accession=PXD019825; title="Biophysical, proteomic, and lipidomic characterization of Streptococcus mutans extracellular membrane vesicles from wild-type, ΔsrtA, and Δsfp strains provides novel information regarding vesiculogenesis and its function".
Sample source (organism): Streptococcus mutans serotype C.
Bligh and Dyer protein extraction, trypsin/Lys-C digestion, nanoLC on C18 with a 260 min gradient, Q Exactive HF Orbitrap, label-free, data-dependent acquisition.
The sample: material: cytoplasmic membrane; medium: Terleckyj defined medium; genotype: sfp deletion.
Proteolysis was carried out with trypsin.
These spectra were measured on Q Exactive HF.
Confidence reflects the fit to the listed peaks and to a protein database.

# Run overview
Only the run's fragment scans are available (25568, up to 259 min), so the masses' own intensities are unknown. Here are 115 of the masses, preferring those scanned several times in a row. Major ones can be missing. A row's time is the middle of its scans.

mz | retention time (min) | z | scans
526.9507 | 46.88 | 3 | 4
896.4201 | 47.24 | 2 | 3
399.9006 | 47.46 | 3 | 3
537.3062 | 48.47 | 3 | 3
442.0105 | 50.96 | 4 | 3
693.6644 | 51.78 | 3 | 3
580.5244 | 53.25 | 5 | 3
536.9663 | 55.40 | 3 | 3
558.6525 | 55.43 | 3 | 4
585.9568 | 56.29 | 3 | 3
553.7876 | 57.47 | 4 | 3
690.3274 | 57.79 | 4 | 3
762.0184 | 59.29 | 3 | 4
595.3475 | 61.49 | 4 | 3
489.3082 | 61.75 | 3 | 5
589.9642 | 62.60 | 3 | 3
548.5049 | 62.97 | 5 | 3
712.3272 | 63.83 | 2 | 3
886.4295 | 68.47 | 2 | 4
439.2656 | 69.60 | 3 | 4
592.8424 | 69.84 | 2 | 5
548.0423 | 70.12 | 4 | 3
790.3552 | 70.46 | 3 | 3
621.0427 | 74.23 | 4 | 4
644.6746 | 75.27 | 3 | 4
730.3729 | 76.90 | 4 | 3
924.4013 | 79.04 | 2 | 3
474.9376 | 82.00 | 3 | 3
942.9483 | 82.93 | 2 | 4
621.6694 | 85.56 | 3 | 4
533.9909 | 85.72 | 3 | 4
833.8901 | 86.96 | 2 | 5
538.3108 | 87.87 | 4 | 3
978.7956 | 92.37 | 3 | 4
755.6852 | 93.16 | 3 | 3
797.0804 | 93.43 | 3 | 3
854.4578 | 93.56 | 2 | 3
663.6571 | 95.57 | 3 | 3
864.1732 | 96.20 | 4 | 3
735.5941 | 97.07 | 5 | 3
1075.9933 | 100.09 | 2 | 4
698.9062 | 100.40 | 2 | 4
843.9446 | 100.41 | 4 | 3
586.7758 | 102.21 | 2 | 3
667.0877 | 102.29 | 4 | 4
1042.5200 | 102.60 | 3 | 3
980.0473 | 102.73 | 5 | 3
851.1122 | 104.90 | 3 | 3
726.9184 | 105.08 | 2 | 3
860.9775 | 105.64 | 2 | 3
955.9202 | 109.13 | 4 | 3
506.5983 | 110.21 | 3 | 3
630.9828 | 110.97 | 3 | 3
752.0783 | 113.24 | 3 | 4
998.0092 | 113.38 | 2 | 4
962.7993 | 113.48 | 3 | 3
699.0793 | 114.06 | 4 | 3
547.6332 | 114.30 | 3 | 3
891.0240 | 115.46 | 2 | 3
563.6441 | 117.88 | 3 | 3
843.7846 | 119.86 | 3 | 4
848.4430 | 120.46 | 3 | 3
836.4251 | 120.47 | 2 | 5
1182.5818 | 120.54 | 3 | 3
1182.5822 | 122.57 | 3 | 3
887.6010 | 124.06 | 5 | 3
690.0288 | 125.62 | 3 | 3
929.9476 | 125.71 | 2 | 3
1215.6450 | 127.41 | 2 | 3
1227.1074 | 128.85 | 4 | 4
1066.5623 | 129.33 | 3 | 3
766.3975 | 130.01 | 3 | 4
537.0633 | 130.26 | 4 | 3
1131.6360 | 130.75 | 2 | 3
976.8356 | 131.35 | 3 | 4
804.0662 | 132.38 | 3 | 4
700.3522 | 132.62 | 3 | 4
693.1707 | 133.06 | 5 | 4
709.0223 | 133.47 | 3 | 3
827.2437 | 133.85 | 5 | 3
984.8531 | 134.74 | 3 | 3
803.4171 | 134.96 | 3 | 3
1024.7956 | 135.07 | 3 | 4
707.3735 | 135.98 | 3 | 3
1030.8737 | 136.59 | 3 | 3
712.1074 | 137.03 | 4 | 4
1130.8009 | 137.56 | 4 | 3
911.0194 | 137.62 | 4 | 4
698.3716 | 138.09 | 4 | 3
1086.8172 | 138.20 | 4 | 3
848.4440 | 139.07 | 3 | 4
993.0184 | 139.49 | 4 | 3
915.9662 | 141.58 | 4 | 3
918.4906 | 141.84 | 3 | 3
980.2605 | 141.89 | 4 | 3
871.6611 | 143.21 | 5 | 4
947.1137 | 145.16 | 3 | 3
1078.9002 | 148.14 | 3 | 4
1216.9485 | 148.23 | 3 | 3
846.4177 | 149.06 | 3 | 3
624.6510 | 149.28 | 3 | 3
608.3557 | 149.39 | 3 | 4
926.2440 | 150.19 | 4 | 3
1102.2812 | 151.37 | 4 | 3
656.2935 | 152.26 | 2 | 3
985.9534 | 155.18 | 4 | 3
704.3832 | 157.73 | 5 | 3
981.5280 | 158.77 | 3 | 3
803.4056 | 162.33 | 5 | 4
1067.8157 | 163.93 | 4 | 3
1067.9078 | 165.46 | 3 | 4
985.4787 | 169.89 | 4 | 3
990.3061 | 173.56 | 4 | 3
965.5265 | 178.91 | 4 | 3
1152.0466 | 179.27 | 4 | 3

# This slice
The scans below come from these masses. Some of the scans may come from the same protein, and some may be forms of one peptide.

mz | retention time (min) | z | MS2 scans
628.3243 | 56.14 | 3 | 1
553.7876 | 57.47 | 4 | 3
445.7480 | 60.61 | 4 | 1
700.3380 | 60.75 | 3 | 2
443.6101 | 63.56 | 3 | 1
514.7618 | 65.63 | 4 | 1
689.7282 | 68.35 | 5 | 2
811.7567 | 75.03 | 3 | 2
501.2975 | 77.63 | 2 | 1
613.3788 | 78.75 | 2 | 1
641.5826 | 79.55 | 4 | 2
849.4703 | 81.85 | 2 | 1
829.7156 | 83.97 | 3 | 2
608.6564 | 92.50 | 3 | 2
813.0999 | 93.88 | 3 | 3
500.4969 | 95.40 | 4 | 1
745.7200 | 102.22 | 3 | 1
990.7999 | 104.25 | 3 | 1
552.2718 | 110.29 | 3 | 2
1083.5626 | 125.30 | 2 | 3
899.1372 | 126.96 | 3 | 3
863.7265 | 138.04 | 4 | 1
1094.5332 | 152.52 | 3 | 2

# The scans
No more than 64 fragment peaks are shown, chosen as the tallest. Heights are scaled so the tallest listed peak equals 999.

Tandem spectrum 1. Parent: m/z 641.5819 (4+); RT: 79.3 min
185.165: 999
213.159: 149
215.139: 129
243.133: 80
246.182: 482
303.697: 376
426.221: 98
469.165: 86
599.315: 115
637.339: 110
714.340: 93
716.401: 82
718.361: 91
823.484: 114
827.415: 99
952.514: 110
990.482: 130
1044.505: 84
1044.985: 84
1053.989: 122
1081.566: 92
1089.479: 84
Candidate: VIEQEIRDKVTDFYLDHTDVK - high, 90%
Source protein: Clp-like ATP-dependent protease, ATP-binding subunit (clp, Q8DUH3)
Peak labels: a2 185.165 | b2 213.159 | internal IE-CO 215.139 | internal IE 243.133 | y2 246.182 | internal DHTD 469.165 | b5 599.315 | y6 714.340 | y7 827.415 | y8 990.482

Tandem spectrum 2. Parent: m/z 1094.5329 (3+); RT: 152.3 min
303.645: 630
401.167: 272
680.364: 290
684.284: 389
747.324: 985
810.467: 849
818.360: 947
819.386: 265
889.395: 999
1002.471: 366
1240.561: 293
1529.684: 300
Candidate: AIVDLANLPIEDNDFLYDTFLAAGEDNNAK - low, 60%
Source protein: Aspartokinase (akh, Q8DSM8), if the peptide is right
Peak labels: y8-NH3++ 401.167 | b7-NH3 680.364 | internal PIEDND 684.284 | y7 747.324 | b8 810.467 | y8 818.360 | y9 889.395 | y10 1002.471

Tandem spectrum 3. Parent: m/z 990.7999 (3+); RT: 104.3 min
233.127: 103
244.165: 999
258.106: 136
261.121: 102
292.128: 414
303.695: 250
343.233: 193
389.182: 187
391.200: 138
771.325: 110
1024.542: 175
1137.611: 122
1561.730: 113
Candidate: SLNEFNNSQSEYYQELYQYNIVPK - low, 60%
Source protein: Dynamin N-terminal domain-containing protein (SMU_682, Q8DV34), if the peptide is right
Peak labels: y2 244.165 | internal QE 258.106 | internal YQ 292.128 | y3 343.233 | internal YNI 391.200 | y8 1024.542 | y9 1137.611

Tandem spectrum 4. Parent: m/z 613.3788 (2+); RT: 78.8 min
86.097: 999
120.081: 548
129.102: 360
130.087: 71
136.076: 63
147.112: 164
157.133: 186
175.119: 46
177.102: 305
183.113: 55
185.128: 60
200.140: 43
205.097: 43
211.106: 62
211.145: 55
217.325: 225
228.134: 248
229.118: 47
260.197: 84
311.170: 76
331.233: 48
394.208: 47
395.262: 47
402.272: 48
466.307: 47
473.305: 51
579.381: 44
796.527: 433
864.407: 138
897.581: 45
Candidate: INTTPILAALAK - very high, 99%
Source protein: Phosphotransferase family protein (IGS65_005795, A0AAX1K1D4)
Peak labels: immonium L/I 86.097 | y1-H2O 129.102 | y1-NH3 130.087 | y1 147.112 | internal LA-CO 157.133 | internal LA 185.128 | a2 200.140 | b2-NH3 211.106 | internal PI 211.145 | b2 228.134 | b3-H2O 311.170 | y3 331.233 | internal PILA 395.262 | y4 402.272 | y5 473.305 | internal PILAAL 579.381 | y8 796.527 | y9 897.581

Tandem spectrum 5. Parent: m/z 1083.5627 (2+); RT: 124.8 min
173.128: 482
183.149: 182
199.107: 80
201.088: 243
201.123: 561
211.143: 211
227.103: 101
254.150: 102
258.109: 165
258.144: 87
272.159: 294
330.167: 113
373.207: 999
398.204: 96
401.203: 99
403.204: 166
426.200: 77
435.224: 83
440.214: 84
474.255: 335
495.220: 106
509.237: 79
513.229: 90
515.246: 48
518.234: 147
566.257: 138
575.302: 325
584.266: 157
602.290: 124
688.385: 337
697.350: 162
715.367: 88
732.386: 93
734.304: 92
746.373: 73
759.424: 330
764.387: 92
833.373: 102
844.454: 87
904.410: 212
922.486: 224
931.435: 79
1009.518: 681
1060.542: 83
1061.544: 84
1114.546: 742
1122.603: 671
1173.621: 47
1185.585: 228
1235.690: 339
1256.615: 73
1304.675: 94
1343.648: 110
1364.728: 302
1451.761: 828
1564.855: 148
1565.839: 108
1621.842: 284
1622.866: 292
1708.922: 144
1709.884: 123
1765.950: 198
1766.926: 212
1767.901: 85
Candidate: SLAEGSGLSEIISYALTTPEK - very high, 99%
Source protein: a variant or close relative of Phenylalanine--tRNA ligase beta subunit (pheT, Q8CWX2)
Peak labels: a2 173.128 | internal TP 199.107 | internal AE 201.088 | b2 201.123 | internal PE 227.103 | b3-H2O 254.150 | internal AEG 258.109 | y2-H2O 258.144 | b3 272.159 | internal LSE 330.167 | y3 373.207 | b4 401.203 | internal ISYA 435.224 | b5-H2O 440.214 | y4 474.255 | y5 575.302 | b7-H2O 584.266 | y6 688.385 | b8-H2O 697.350 | b8 715.367 | y7 759.424 | y8 922.486 | b10 931.435 | y9 1009.518 | y10 1122.603 | y11 1235.690 | y12 1364.728 | y13 1451.761 | y14 1564.855

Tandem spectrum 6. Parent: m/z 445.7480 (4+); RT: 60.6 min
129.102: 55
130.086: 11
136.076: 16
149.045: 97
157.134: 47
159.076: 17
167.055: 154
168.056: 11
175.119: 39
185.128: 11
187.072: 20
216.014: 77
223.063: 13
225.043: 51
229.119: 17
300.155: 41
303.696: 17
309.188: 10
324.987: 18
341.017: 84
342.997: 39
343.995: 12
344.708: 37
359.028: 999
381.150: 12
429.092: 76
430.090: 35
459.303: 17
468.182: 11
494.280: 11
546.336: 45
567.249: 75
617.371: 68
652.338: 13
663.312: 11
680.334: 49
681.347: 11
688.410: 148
Candidate: VSHQDILDAIAASGVKR - very high, 99%
Source protein: Phenylalanine--tRNA ligase beta subunit (pheT, Q8CWX2)
Peak labels: y1 175.119 | internal LDA 300.155 | y6++ 309.188 | y7++ 344.708 | internal HQD 381.150 | y4 459.303 | internal SHQD 468.182 | y10++ 494.280 | y5 546.336 | b5 567.249 | y6 617.371 | b13-H2O++ 652.338 | b6-NH3 663.312 | b6 680.334 | y7 688.410

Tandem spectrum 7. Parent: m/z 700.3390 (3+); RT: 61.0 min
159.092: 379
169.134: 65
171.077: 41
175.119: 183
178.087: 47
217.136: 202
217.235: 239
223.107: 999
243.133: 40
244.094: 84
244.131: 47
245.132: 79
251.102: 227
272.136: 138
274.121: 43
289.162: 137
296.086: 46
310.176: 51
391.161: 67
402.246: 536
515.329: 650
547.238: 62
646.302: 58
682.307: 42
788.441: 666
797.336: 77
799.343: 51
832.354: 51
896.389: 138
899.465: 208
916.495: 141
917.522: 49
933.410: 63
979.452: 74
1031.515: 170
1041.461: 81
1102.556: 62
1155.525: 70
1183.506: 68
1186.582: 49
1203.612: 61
Candidate: SYTSDKDVTADQSWIINR - very high, 99%
Source protein: Aspartokinase (akh, Q8DSM8)
Peak labels: immonium W 159.092 | y1 175.119 | a2 223.107 | internal DQ 244.094 | internal DK 244.131 | b2 251.102 | y2-NH3 272.136 | y2 289.162 | y3 402.246 | y4 515.329 | b6 682.307 | y6 788.441 | b7 797.336 | b8 896.389 | y7-NH3 899.465 | y7 916.495 | b9-H2O 979.452 | y8 1031.515 | y9 1102.556 | b11 1183.506 | y10-NH3 1186.582 | y10 1203.612

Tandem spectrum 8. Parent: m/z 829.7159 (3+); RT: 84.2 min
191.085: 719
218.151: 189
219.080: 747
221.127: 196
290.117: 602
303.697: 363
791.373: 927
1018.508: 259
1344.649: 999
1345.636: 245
Candidate: SMAYSLTFQNPNDNLTDEEVAK - high, 90%
Source protein: Phenylalanine--tRNA ligase beta subunit (pheT, Q8CWX2)
Peak labels: a2 191.085 | y2 218.151 | b2 219.080 | b3 290.117 | y7 791.373 | y9 1018.508 | y12 1344.649

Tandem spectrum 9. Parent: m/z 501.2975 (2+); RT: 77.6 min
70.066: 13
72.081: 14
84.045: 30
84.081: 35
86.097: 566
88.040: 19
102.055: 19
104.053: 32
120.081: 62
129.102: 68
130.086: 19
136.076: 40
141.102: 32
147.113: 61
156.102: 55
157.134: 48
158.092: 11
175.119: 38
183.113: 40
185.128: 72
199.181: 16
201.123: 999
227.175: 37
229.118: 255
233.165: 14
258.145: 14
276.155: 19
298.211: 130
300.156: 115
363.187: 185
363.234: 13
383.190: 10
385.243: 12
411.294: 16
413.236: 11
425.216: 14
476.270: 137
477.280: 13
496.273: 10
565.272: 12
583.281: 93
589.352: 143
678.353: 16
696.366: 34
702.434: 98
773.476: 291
Candidate: DIALLLSEK - very high, 99%
Source protein: Phenylalanine--tRNA ligase beta subunit (pheT, Q8CWX2)
Peak labels: immonium E-H2O 84.045 | immonium K-NH3 84.081 | immonium L/I 86.097 | a1 88.040 | immonium E 102.055 | y1-H2O 129.102 | y1-NH3 130.086 | y1 147.113 | internal IA-CO 157.134 | internal IA 185.128 | internal LL-CO 199.181 | a2 201.123 | internal LL 227.175 | b2 229.118 | y2-H2O 258.145 | y2 276.155 | internal IAL 298.211 | b3 300.156 | y3 363.187 | a4 385.243 | internal IALL 411.294 | b4 413.236 | y4 476.270 | y5 589.352 | y6 702.434 | y7 773.476

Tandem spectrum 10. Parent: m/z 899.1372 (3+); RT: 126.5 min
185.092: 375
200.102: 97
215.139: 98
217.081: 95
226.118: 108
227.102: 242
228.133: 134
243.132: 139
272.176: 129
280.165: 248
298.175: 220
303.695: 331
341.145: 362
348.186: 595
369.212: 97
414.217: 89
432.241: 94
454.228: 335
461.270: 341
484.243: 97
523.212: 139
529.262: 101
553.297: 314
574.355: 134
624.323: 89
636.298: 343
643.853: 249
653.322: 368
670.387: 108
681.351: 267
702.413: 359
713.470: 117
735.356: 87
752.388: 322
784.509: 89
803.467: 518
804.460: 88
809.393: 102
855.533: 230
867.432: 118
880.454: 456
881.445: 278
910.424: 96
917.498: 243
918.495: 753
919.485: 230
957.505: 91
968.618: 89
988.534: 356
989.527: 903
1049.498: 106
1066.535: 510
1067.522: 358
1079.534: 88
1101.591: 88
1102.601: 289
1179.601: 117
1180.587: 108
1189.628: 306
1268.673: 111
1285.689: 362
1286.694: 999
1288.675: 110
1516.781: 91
Candidate: no reliable match

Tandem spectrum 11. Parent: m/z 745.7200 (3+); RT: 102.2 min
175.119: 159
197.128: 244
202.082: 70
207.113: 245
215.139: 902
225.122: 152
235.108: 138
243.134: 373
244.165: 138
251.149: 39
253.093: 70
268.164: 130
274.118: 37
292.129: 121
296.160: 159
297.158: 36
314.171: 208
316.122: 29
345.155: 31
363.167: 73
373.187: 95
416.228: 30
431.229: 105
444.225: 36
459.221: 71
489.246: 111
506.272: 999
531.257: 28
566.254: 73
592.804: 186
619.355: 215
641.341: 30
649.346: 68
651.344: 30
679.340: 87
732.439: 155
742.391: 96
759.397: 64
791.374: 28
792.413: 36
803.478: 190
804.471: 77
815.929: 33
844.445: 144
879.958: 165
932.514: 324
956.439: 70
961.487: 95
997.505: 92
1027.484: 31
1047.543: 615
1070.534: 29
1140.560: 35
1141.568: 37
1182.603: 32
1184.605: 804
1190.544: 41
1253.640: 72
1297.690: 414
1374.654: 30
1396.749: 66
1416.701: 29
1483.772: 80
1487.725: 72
Candidate: ELAYAGFSVLHDEALIPAYR - very high, 99%
Source protein: Aspartokinase (akh, Q8DSM8)
Peak labels: y1 175.119 | internal AY-CO 207.113 | a2 215.139 | b2-H2O 225.122 | internal AY 235.108 | b2 243.134 | internal LH 251.149 | internal HD 253.093 | internal YAG 292.129 | b3-H2O 296.160 | b3 314.171 | internal AYAG 363.167 | b4-H2O 459.221 | y4-NH3 489.246 | y4 506.272 | y10++ 592.804 | y5 619.355 | y11++ 649.346 | y6 732.439 | y13++ 742.391 | y7 803.478 | y14++ 815.929 | y15++ 844.445 | y16++ 879.958 | y8 932.514 | y17++ 961.487 | y9 1047.543 | y10 1184.605 | y11 1297.690 | y12 1396.749 | y13 1483.772

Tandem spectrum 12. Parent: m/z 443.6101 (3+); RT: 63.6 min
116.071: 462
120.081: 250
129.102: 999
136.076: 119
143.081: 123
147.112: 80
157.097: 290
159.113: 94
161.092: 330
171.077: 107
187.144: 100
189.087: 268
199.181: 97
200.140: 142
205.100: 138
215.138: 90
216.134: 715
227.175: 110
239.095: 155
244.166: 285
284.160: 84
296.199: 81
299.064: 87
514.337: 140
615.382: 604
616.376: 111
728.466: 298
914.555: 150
Candidate: STLLSVITAAKPK - very high, 99%
Source protein: GTPase Obg (obg, Q8DUU2)
Peak labels: y1-H2O 129.102 | y1 147.112 | a2 161.092 | b2-H2O 171.077 | b2 189.087 | y2 244.166 | b3-H2O 284.160 | y5 514.337 | y6 615.382 | y7 728.466 | y9 914.555

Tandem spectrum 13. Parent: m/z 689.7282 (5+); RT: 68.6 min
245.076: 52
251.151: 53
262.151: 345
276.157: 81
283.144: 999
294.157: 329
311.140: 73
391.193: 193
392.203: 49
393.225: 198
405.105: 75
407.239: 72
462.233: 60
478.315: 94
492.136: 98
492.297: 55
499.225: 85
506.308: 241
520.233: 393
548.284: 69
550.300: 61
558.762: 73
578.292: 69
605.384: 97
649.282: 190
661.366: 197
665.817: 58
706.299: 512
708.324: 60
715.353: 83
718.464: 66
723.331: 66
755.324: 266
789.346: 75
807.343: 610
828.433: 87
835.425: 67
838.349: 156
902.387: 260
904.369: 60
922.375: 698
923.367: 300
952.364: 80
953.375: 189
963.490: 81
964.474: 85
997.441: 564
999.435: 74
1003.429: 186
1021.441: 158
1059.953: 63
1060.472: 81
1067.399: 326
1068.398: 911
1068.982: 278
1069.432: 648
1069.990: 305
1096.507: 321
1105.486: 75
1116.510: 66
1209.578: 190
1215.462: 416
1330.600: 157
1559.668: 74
Candidate: LVVGHVLSC[Carbamidomethyl]EDVPETHLHLC[Carbamidomethyl]QVDTGEEESR - high, 90%
Source protein: Phenylalanine--tRNA ligase beta subunit (pheT, Q8CWX2)
Peak labels: y2 262.151 | internal VGH 294.157 | y3 391.193 | internal VVGH 393.225 | internal C[Carbamidomethyl]ED 405.105 | internal GHVL 407.239 | a5 478.315 | internal SC[Carbamidomethyl]ED 492.136 | b5 506.308 | y4 520.233 | internal PETHL 578.292 | b6 605.384 | y5 649.282 | y6 706.299 | internal PETHLH 715.353 | b7 718.464 | y7-H2O 789.346 | y7 807.343 | y8-H2O 904.369 | y8 922.375 | y9-H2O 1003.429 | y9 1021.441 | y18-NH3++ 1060.472 | y18++ 1068.982 | b11 1209.578 | y13 1559.668

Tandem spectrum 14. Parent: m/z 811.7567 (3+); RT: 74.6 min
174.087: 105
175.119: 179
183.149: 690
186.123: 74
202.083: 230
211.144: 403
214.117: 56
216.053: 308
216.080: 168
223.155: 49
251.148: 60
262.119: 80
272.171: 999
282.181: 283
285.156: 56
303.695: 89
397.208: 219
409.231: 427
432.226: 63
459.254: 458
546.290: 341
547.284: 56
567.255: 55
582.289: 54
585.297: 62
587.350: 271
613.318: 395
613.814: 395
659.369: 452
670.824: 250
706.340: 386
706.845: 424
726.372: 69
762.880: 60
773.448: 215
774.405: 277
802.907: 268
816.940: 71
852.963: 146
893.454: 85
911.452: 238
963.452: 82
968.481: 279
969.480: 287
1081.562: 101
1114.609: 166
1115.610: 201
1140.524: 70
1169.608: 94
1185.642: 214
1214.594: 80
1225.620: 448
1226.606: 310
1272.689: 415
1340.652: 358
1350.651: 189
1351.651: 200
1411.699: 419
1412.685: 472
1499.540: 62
Candidate: not identified

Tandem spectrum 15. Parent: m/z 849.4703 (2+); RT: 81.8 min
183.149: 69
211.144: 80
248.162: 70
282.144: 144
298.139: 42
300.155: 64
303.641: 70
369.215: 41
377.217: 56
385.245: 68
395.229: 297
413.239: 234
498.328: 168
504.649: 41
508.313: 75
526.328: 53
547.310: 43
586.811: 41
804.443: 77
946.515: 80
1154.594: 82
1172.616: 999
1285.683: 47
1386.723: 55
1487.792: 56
Candidate: LPTTLPEAAGTVGELTK - very high, 99%
Source protein: Phenylalanine--tRNA ligase beta subunit (pheT, Q8CWX2)
Peak labels: a2 183.149 | b2 211.144 | y2 248.162 | internal PTT-H2O 282.144 | internal PEA 298.139 | internal PTT 300.155 | a4 385.245 | b4-H2O 395.229 | b4 413.239 | a5 498.328 | b5-H2O 508.313 | b5 526.328 | y5 547.310 | y12++ 586.811 | y8 804.443 | y10 946.515 | y12-H2O 1154.594 | y12 1172.616 | y13 1285.683 | y14 1386.723 | y15 1487.792

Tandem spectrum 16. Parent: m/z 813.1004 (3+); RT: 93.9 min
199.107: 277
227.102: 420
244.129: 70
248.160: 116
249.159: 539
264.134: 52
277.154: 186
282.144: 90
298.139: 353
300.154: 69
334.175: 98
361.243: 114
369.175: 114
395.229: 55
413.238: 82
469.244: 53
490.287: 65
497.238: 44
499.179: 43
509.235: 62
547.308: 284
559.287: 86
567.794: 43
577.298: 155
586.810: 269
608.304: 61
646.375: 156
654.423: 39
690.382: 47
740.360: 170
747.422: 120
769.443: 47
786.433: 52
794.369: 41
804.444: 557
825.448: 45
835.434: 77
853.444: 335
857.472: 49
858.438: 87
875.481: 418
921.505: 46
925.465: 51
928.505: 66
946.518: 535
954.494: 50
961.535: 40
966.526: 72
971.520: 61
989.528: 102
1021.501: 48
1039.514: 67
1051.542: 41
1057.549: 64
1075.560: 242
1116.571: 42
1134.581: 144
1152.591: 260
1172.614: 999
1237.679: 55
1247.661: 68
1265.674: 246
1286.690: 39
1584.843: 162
Compared with scan 15, the neutral mass is about 739.35 Da heavier. The peaks in common include scan 15's y2, y5, y8, y10, y12 and y12++. Moved by the same mass: scan 15's b4 to 1152.591 (b10 here), b5 to 1265.674 (b11 here).
Candidate: IYGYDKLPTTLPEAAGTVGELTK - very high, 99%
Source protein: Phenylalanine--tRNA ligase beta subunit (pheT, Q8CWX2)
Peak labels: internal PT 199.107 | internal PE 227.102 | internal DK 244.129 | y2 248.160 | a2 249.159 | b2 277.154 | internal PTT-H2O 282.144 | internal PEA 298.139 | internal PTT 300.154 | b3 334.175 | y3 361.243 | internal PEAA 369.175 | internal LPTT 413.238 | a4 469.244 | y4 490.287 | b4 497.238 | internal YGYD 499.179 | y5 547.308 | b10-H2O++ 567.794 | y12++ 586.810 | y6 646.375 | b6 740.360 | y7 747.422 | y8-H2O 786.433 | y8 804.444 | a7 825.448 | b7-H2O 835.434 | b7 853.444 | y9-H2O 857.472 | y9 875.481 | y10-H2O 928.505 | y10 946.518 | b9 1051.542 | y11-H2O 1057.549 | y11 1075.560 | b10-H2O 1134.581 | b10 1152.591 | y12 1172.614 | a11 1237.679 | b11-H2O 1247.661 | b11 1265.674 | y16 1584.843

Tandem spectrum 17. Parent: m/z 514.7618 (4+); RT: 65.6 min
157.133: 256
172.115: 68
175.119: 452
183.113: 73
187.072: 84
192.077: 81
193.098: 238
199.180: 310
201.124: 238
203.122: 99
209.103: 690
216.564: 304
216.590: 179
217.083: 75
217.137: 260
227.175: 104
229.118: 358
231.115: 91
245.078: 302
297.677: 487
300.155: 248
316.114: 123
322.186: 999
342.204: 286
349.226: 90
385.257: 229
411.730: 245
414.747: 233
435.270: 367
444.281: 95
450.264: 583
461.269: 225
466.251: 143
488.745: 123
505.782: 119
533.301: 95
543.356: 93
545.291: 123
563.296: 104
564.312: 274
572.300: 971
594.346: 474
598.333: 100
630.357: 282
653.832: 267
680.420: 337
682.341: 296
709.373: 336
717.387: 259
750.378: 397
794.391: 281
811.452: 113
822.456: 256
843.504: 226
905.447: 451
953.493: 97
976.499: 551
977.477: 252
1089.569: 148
Candidate: AHLIEEGYDEAMGVRPLR - very high, 99%
Source protein: Clp-like ATP-dependent protease, ATP-binding subunit (clp, Q8DUH3)
Peak labels: y1 175.119 | internal EG 187.072 | internal LI-CO 199.180 | b2 209.103 | internal DE-CO 217.083 | internal LI 227.175 | internal DE 245.078 | internal EEG 316.114 | b3 322.186 | y6++ 349.226 | y3 385.257 | y7++ 414.747 | b4 435.270 | y8++ 450.264 | y9-H2O++ 505.782 | y10-H2O++ 563.296 | b5 564.312 | y10++ 572.300 | y11++ 653.832 | y6-NH3 680.420 | y12++ 682.341 | b7 750.378 | y7-NH3 811.452
Likely interfering peptide: IDLIIAGMSPTKER [z=3] - b2 229.118 | b3 342.204 | y4 533.301 | y5 630.357 | y6 717.387 | y8 905.447 | y10 1089.569

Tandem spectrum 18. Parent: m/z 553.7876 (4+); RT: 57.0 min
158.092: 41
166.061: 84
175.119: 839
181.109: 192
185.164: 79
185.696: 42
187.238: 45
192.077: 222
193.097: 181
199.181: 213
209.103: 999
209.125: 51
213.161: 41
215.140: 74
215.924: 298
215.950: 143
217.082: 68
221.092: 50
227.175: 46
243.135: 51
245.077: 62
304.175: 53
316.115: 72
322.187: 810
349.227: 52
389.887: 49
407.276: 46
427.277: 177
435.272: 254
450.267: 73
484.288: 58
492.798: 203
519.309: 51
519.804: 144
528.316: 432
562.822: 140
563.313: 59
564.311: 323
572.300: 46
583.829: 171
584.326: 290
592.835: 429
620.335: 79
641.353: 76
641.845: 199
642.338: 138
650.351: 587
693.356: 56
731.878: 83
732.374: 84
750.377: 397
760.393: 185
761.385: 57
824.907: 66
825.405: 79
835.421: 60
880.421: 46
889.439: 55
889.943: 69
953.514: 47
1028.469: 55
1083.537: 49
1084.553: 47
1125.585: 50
Relative to scan 17, the neutral mass is about 156.10 Da heavier. The peaks in common include scan 17's b2, b3, b4, b5, b7 and y1. Shifted by that mass, divided by the ion's charge: scan 17's y6++ to 427.277 (y7++ here), y7++ to 492.798 (y8++ here), y8++ to 528.316 (y9++ here), y10++ to 650.351 (y11++ here), y11++ to 731.878 (y12++ here).
Candidate: AHLIEEGYDEAMGVRPLRR - very high, 99%
Source protein: Clp-like ATP-dependent protease, ATP-binding subunit (clp, Q8DUH3)
Peak labels: y1-NH3 158.092 | y1 175.119 | a2 181.109 | internal GY-CO 193.097 | internal LI-CO 199.181 | b2 209.103 | internal IE-CO 215.140 | internal DE-CO 217.082 | internal GY 221.092 | internal LI 227.175 | internal IE 243.135 | internal DE 245.077 | b3-H2O 304.175 | internal EEG 316.115 | b3 322.187 | a4 407.276 | y7++ 427.277 | b4 435.272 | y8-NH3++ 484.288 | y8++ 492.798 | y9-NH3++ 519.804 | y9++ 528.316 | b5 564.311 | y10-H2O++ 583.829 | y10-NH3++ 584.326 | y10++ 592.835 | y11++ 650.351 | b6 693.356 | y12++ 731.878 | b7-H2O 732.374 | b7 750.377 | y13++ 760.393 | y14++ 824.907 | y14++ isotope 825.405 | y15++ 889.439 | y15++ isotope 889.943 | b9 1028.469

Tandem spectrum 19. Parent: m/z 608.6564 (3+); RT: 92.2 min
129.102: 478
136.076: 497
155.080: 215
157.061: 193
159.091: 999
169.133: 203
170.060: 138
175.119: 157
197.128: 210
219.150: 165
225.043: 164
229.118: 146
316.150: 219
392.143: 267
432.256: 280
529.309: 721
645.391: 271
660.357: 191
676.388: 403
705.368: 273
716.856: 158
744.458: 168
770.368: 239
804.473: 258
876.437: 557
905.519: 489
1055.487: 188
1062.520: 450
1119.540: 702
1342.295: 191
Candidate: SDLVFEDITKFPAVSR - very high, 99%
Source protein: Phenylalanine--tRNA ligase beta subunit (pheT, Q8CWX2)
Peak labels: y1 175.119 | b3 316.150 | internal FED 392.143 | y4 432.256 | y5 529.309 | y12++ 705.368 | y7 804.473 | y8 905.519

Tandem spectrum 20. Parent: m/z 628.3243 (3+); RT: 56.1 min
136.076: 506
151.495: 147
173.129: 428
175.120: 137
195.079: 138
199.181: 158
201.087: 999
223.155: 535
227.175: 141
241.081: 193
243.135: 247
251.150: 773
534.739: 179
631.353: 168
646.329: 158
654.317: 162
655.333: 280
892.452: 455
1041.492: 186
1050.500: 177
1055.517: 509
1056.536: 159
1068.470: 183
Candidate: HLKAEMQDDKLIIEEA - low, 60%
Source protein: Clp-like ATP-dependent protease, ATP-binding subunit (clp, Q8DUH3), if the peptide is right
Peak labels: internal LI-CO 199.181 | y2-H2O 201.087 | a2 223.155 | internal LI 227.175 | internal IE 243.135 | b2 251.150 | b9++ 534.739 | b11-H2O++ 646.329 | b11++ 655.333 | b9 1068.470

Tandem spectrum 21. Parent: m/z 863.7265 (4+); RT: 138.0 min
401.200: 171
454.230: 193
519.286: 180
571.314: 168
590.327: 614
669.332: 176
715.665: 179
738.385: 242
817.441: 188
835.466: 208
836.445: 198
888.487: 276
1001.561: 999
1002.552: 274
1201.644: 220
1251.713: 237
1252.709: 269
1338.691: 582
Candidate: unknown

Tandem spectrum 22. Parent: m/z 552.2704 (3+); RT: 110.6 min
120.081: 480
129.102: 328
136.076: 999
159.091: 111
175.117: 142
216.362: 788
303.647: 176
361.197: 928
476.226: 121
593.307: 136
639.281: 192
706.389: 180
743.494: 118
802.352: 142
Candidate: GGLLHDLFYYDWR - very high, 99%
Source protein: HD domain-containing protein (IGS65_000170, A0AAX1K2F2)
Peak labels: immonium F 120.081 | immonium Y 136.076 | immonium W 159.091 | y1 175.117 | y2 361.197 | y3 476.226 | b6 593.307 | y4 639.281 | b7 706.389 | y5 802.352

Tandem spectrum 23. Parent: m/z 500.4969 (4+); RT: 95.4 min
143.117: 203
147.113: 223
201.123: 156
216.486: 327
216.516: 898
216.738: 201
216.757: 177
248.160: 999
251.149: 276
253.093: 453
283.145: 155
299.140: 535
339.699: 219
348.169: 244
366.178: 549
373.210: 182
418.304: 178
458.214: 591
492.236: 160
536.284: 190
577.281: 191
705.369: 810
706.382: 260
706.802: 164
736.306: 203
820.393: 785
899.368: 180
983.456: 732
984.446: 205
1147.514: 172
Against scan 22, the neutral mass is about 344.17 Da heavier. Shared peaks include that scan's b7. Shifted by that mass: scan 22's y2 to 705.369 (y5 here), y3 to 820.393 (y6 here), y4 to 983.456 (y7 here).
Candidate: GGLLHDLFYYDWRDTK - high, 90%
Source protein: HD domain-containing protein (IGS65_000170, A0AAX1K2F2)
Peak labels: y1 147.113 | y2 248.160 | internal LHD 366.178 | internal DWR 458.214 | y7++ 492.236 | y5 705.369 | b7 706.382 | y6 820.393 | y7 983.456

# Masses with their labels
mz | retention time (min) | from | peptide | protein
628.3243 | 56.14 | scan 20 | HLKAEMQDDKLIIEEA (uncertain) | clp, if the peptide is right
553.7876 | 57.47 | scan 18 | AHLIEEGYDEAMGVRPLRR | clp
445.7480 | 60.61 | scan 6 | VSHQDILDAIAASGVKR | pheT
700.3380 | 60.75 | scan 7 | SYTSDKDVTADQSWIINR | akh
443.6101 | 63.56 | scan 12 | STLLSVITAAKPK | obg
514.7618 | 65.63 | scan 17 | AHLIEEGYDEAMGVRPLR | clp
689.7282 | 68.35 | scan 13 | LVVGHVLSC[Carbamidomethyl]EDVPETHLHLC[Carbamidomethyl]QVDTGEEESR | pheT
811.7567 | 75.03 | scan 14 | unknown | -
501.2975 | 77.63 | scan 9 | DIALLLSEK | pheT
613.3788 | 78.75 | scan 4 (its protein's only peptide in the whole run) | INTTPILAALAK | Phosphotransferase family protein (A0AAX1K1D4) (rests on one peptide)
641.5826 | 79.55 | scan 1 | VIEQEIRDKVTDFYLDHTDVK | clp
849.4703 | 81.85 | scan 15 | LPTTLPEAAGTVGELTK | pheT
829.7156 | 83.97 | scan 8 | SMAYSLTFQNPNDNLTDEEVAK | pheT
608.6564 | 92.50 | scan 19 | SDLVFEDITKFPAVSR | pheT
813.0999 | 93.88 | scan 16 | IYGYDKLPTTLPEAAGTVGELTK | pheT
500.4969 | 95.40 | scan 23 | GGLLHDLFYYDWRDTK | HD domain-containing protein (A0AAX1K2F2)
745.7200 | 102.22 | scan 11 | ELAYAGFSVLHDEALIPAYR | akh
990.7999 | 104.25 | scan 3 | SLNEFNNSQSEYYQELYQYNIVPK (uncertain) | Dynamin N-terminal domain-containing protein (Q8DV34), if the peptide is right
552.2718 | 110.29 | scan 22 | GGLLHDLFYYDWR | HD domain-containing protein (A0AAX1K2F2)
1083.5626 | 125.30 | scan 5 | SLAEGSGLSEIISYALTTPEK | a variant or close relative of pheT
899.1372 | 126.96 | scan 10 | unknown | -
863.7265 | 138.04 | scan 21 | unknown | -
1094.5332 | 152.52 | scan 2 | AIVDLANLPIEDNDFLYDTFLAAGEDNNAK (uncertain) | akh, if the peptide is right

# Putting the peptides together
- Scans 1, 17 and 18: 3 peptides of Clp-like ATP-dependent protease, ATP-binding subunit (clp, Q8DUH3). These scans cover residues 646-685 of its 701 residues. Scan 20 may belong here too.
- Scans 5, 6, 8, 9, 13, 15, 16 and 19: 8 peptides of Phenylalanine--tRNA ligase beta subunit (pheT, Q8CWX2) or of its close relatives.
- Scans 7 and 11: 2 peptides of Aspartokinase (akh, Q8DSM8). These scans cover residues 58-75 and 248-267 of its 452 residues. Scan 2 may belong here too.
- Scans 22 and 23: 2 peptides of HD domain-containing protein (IGS65_000170, A0AAX1K2F2). These scans cover residues 65-80 of its 167 residues.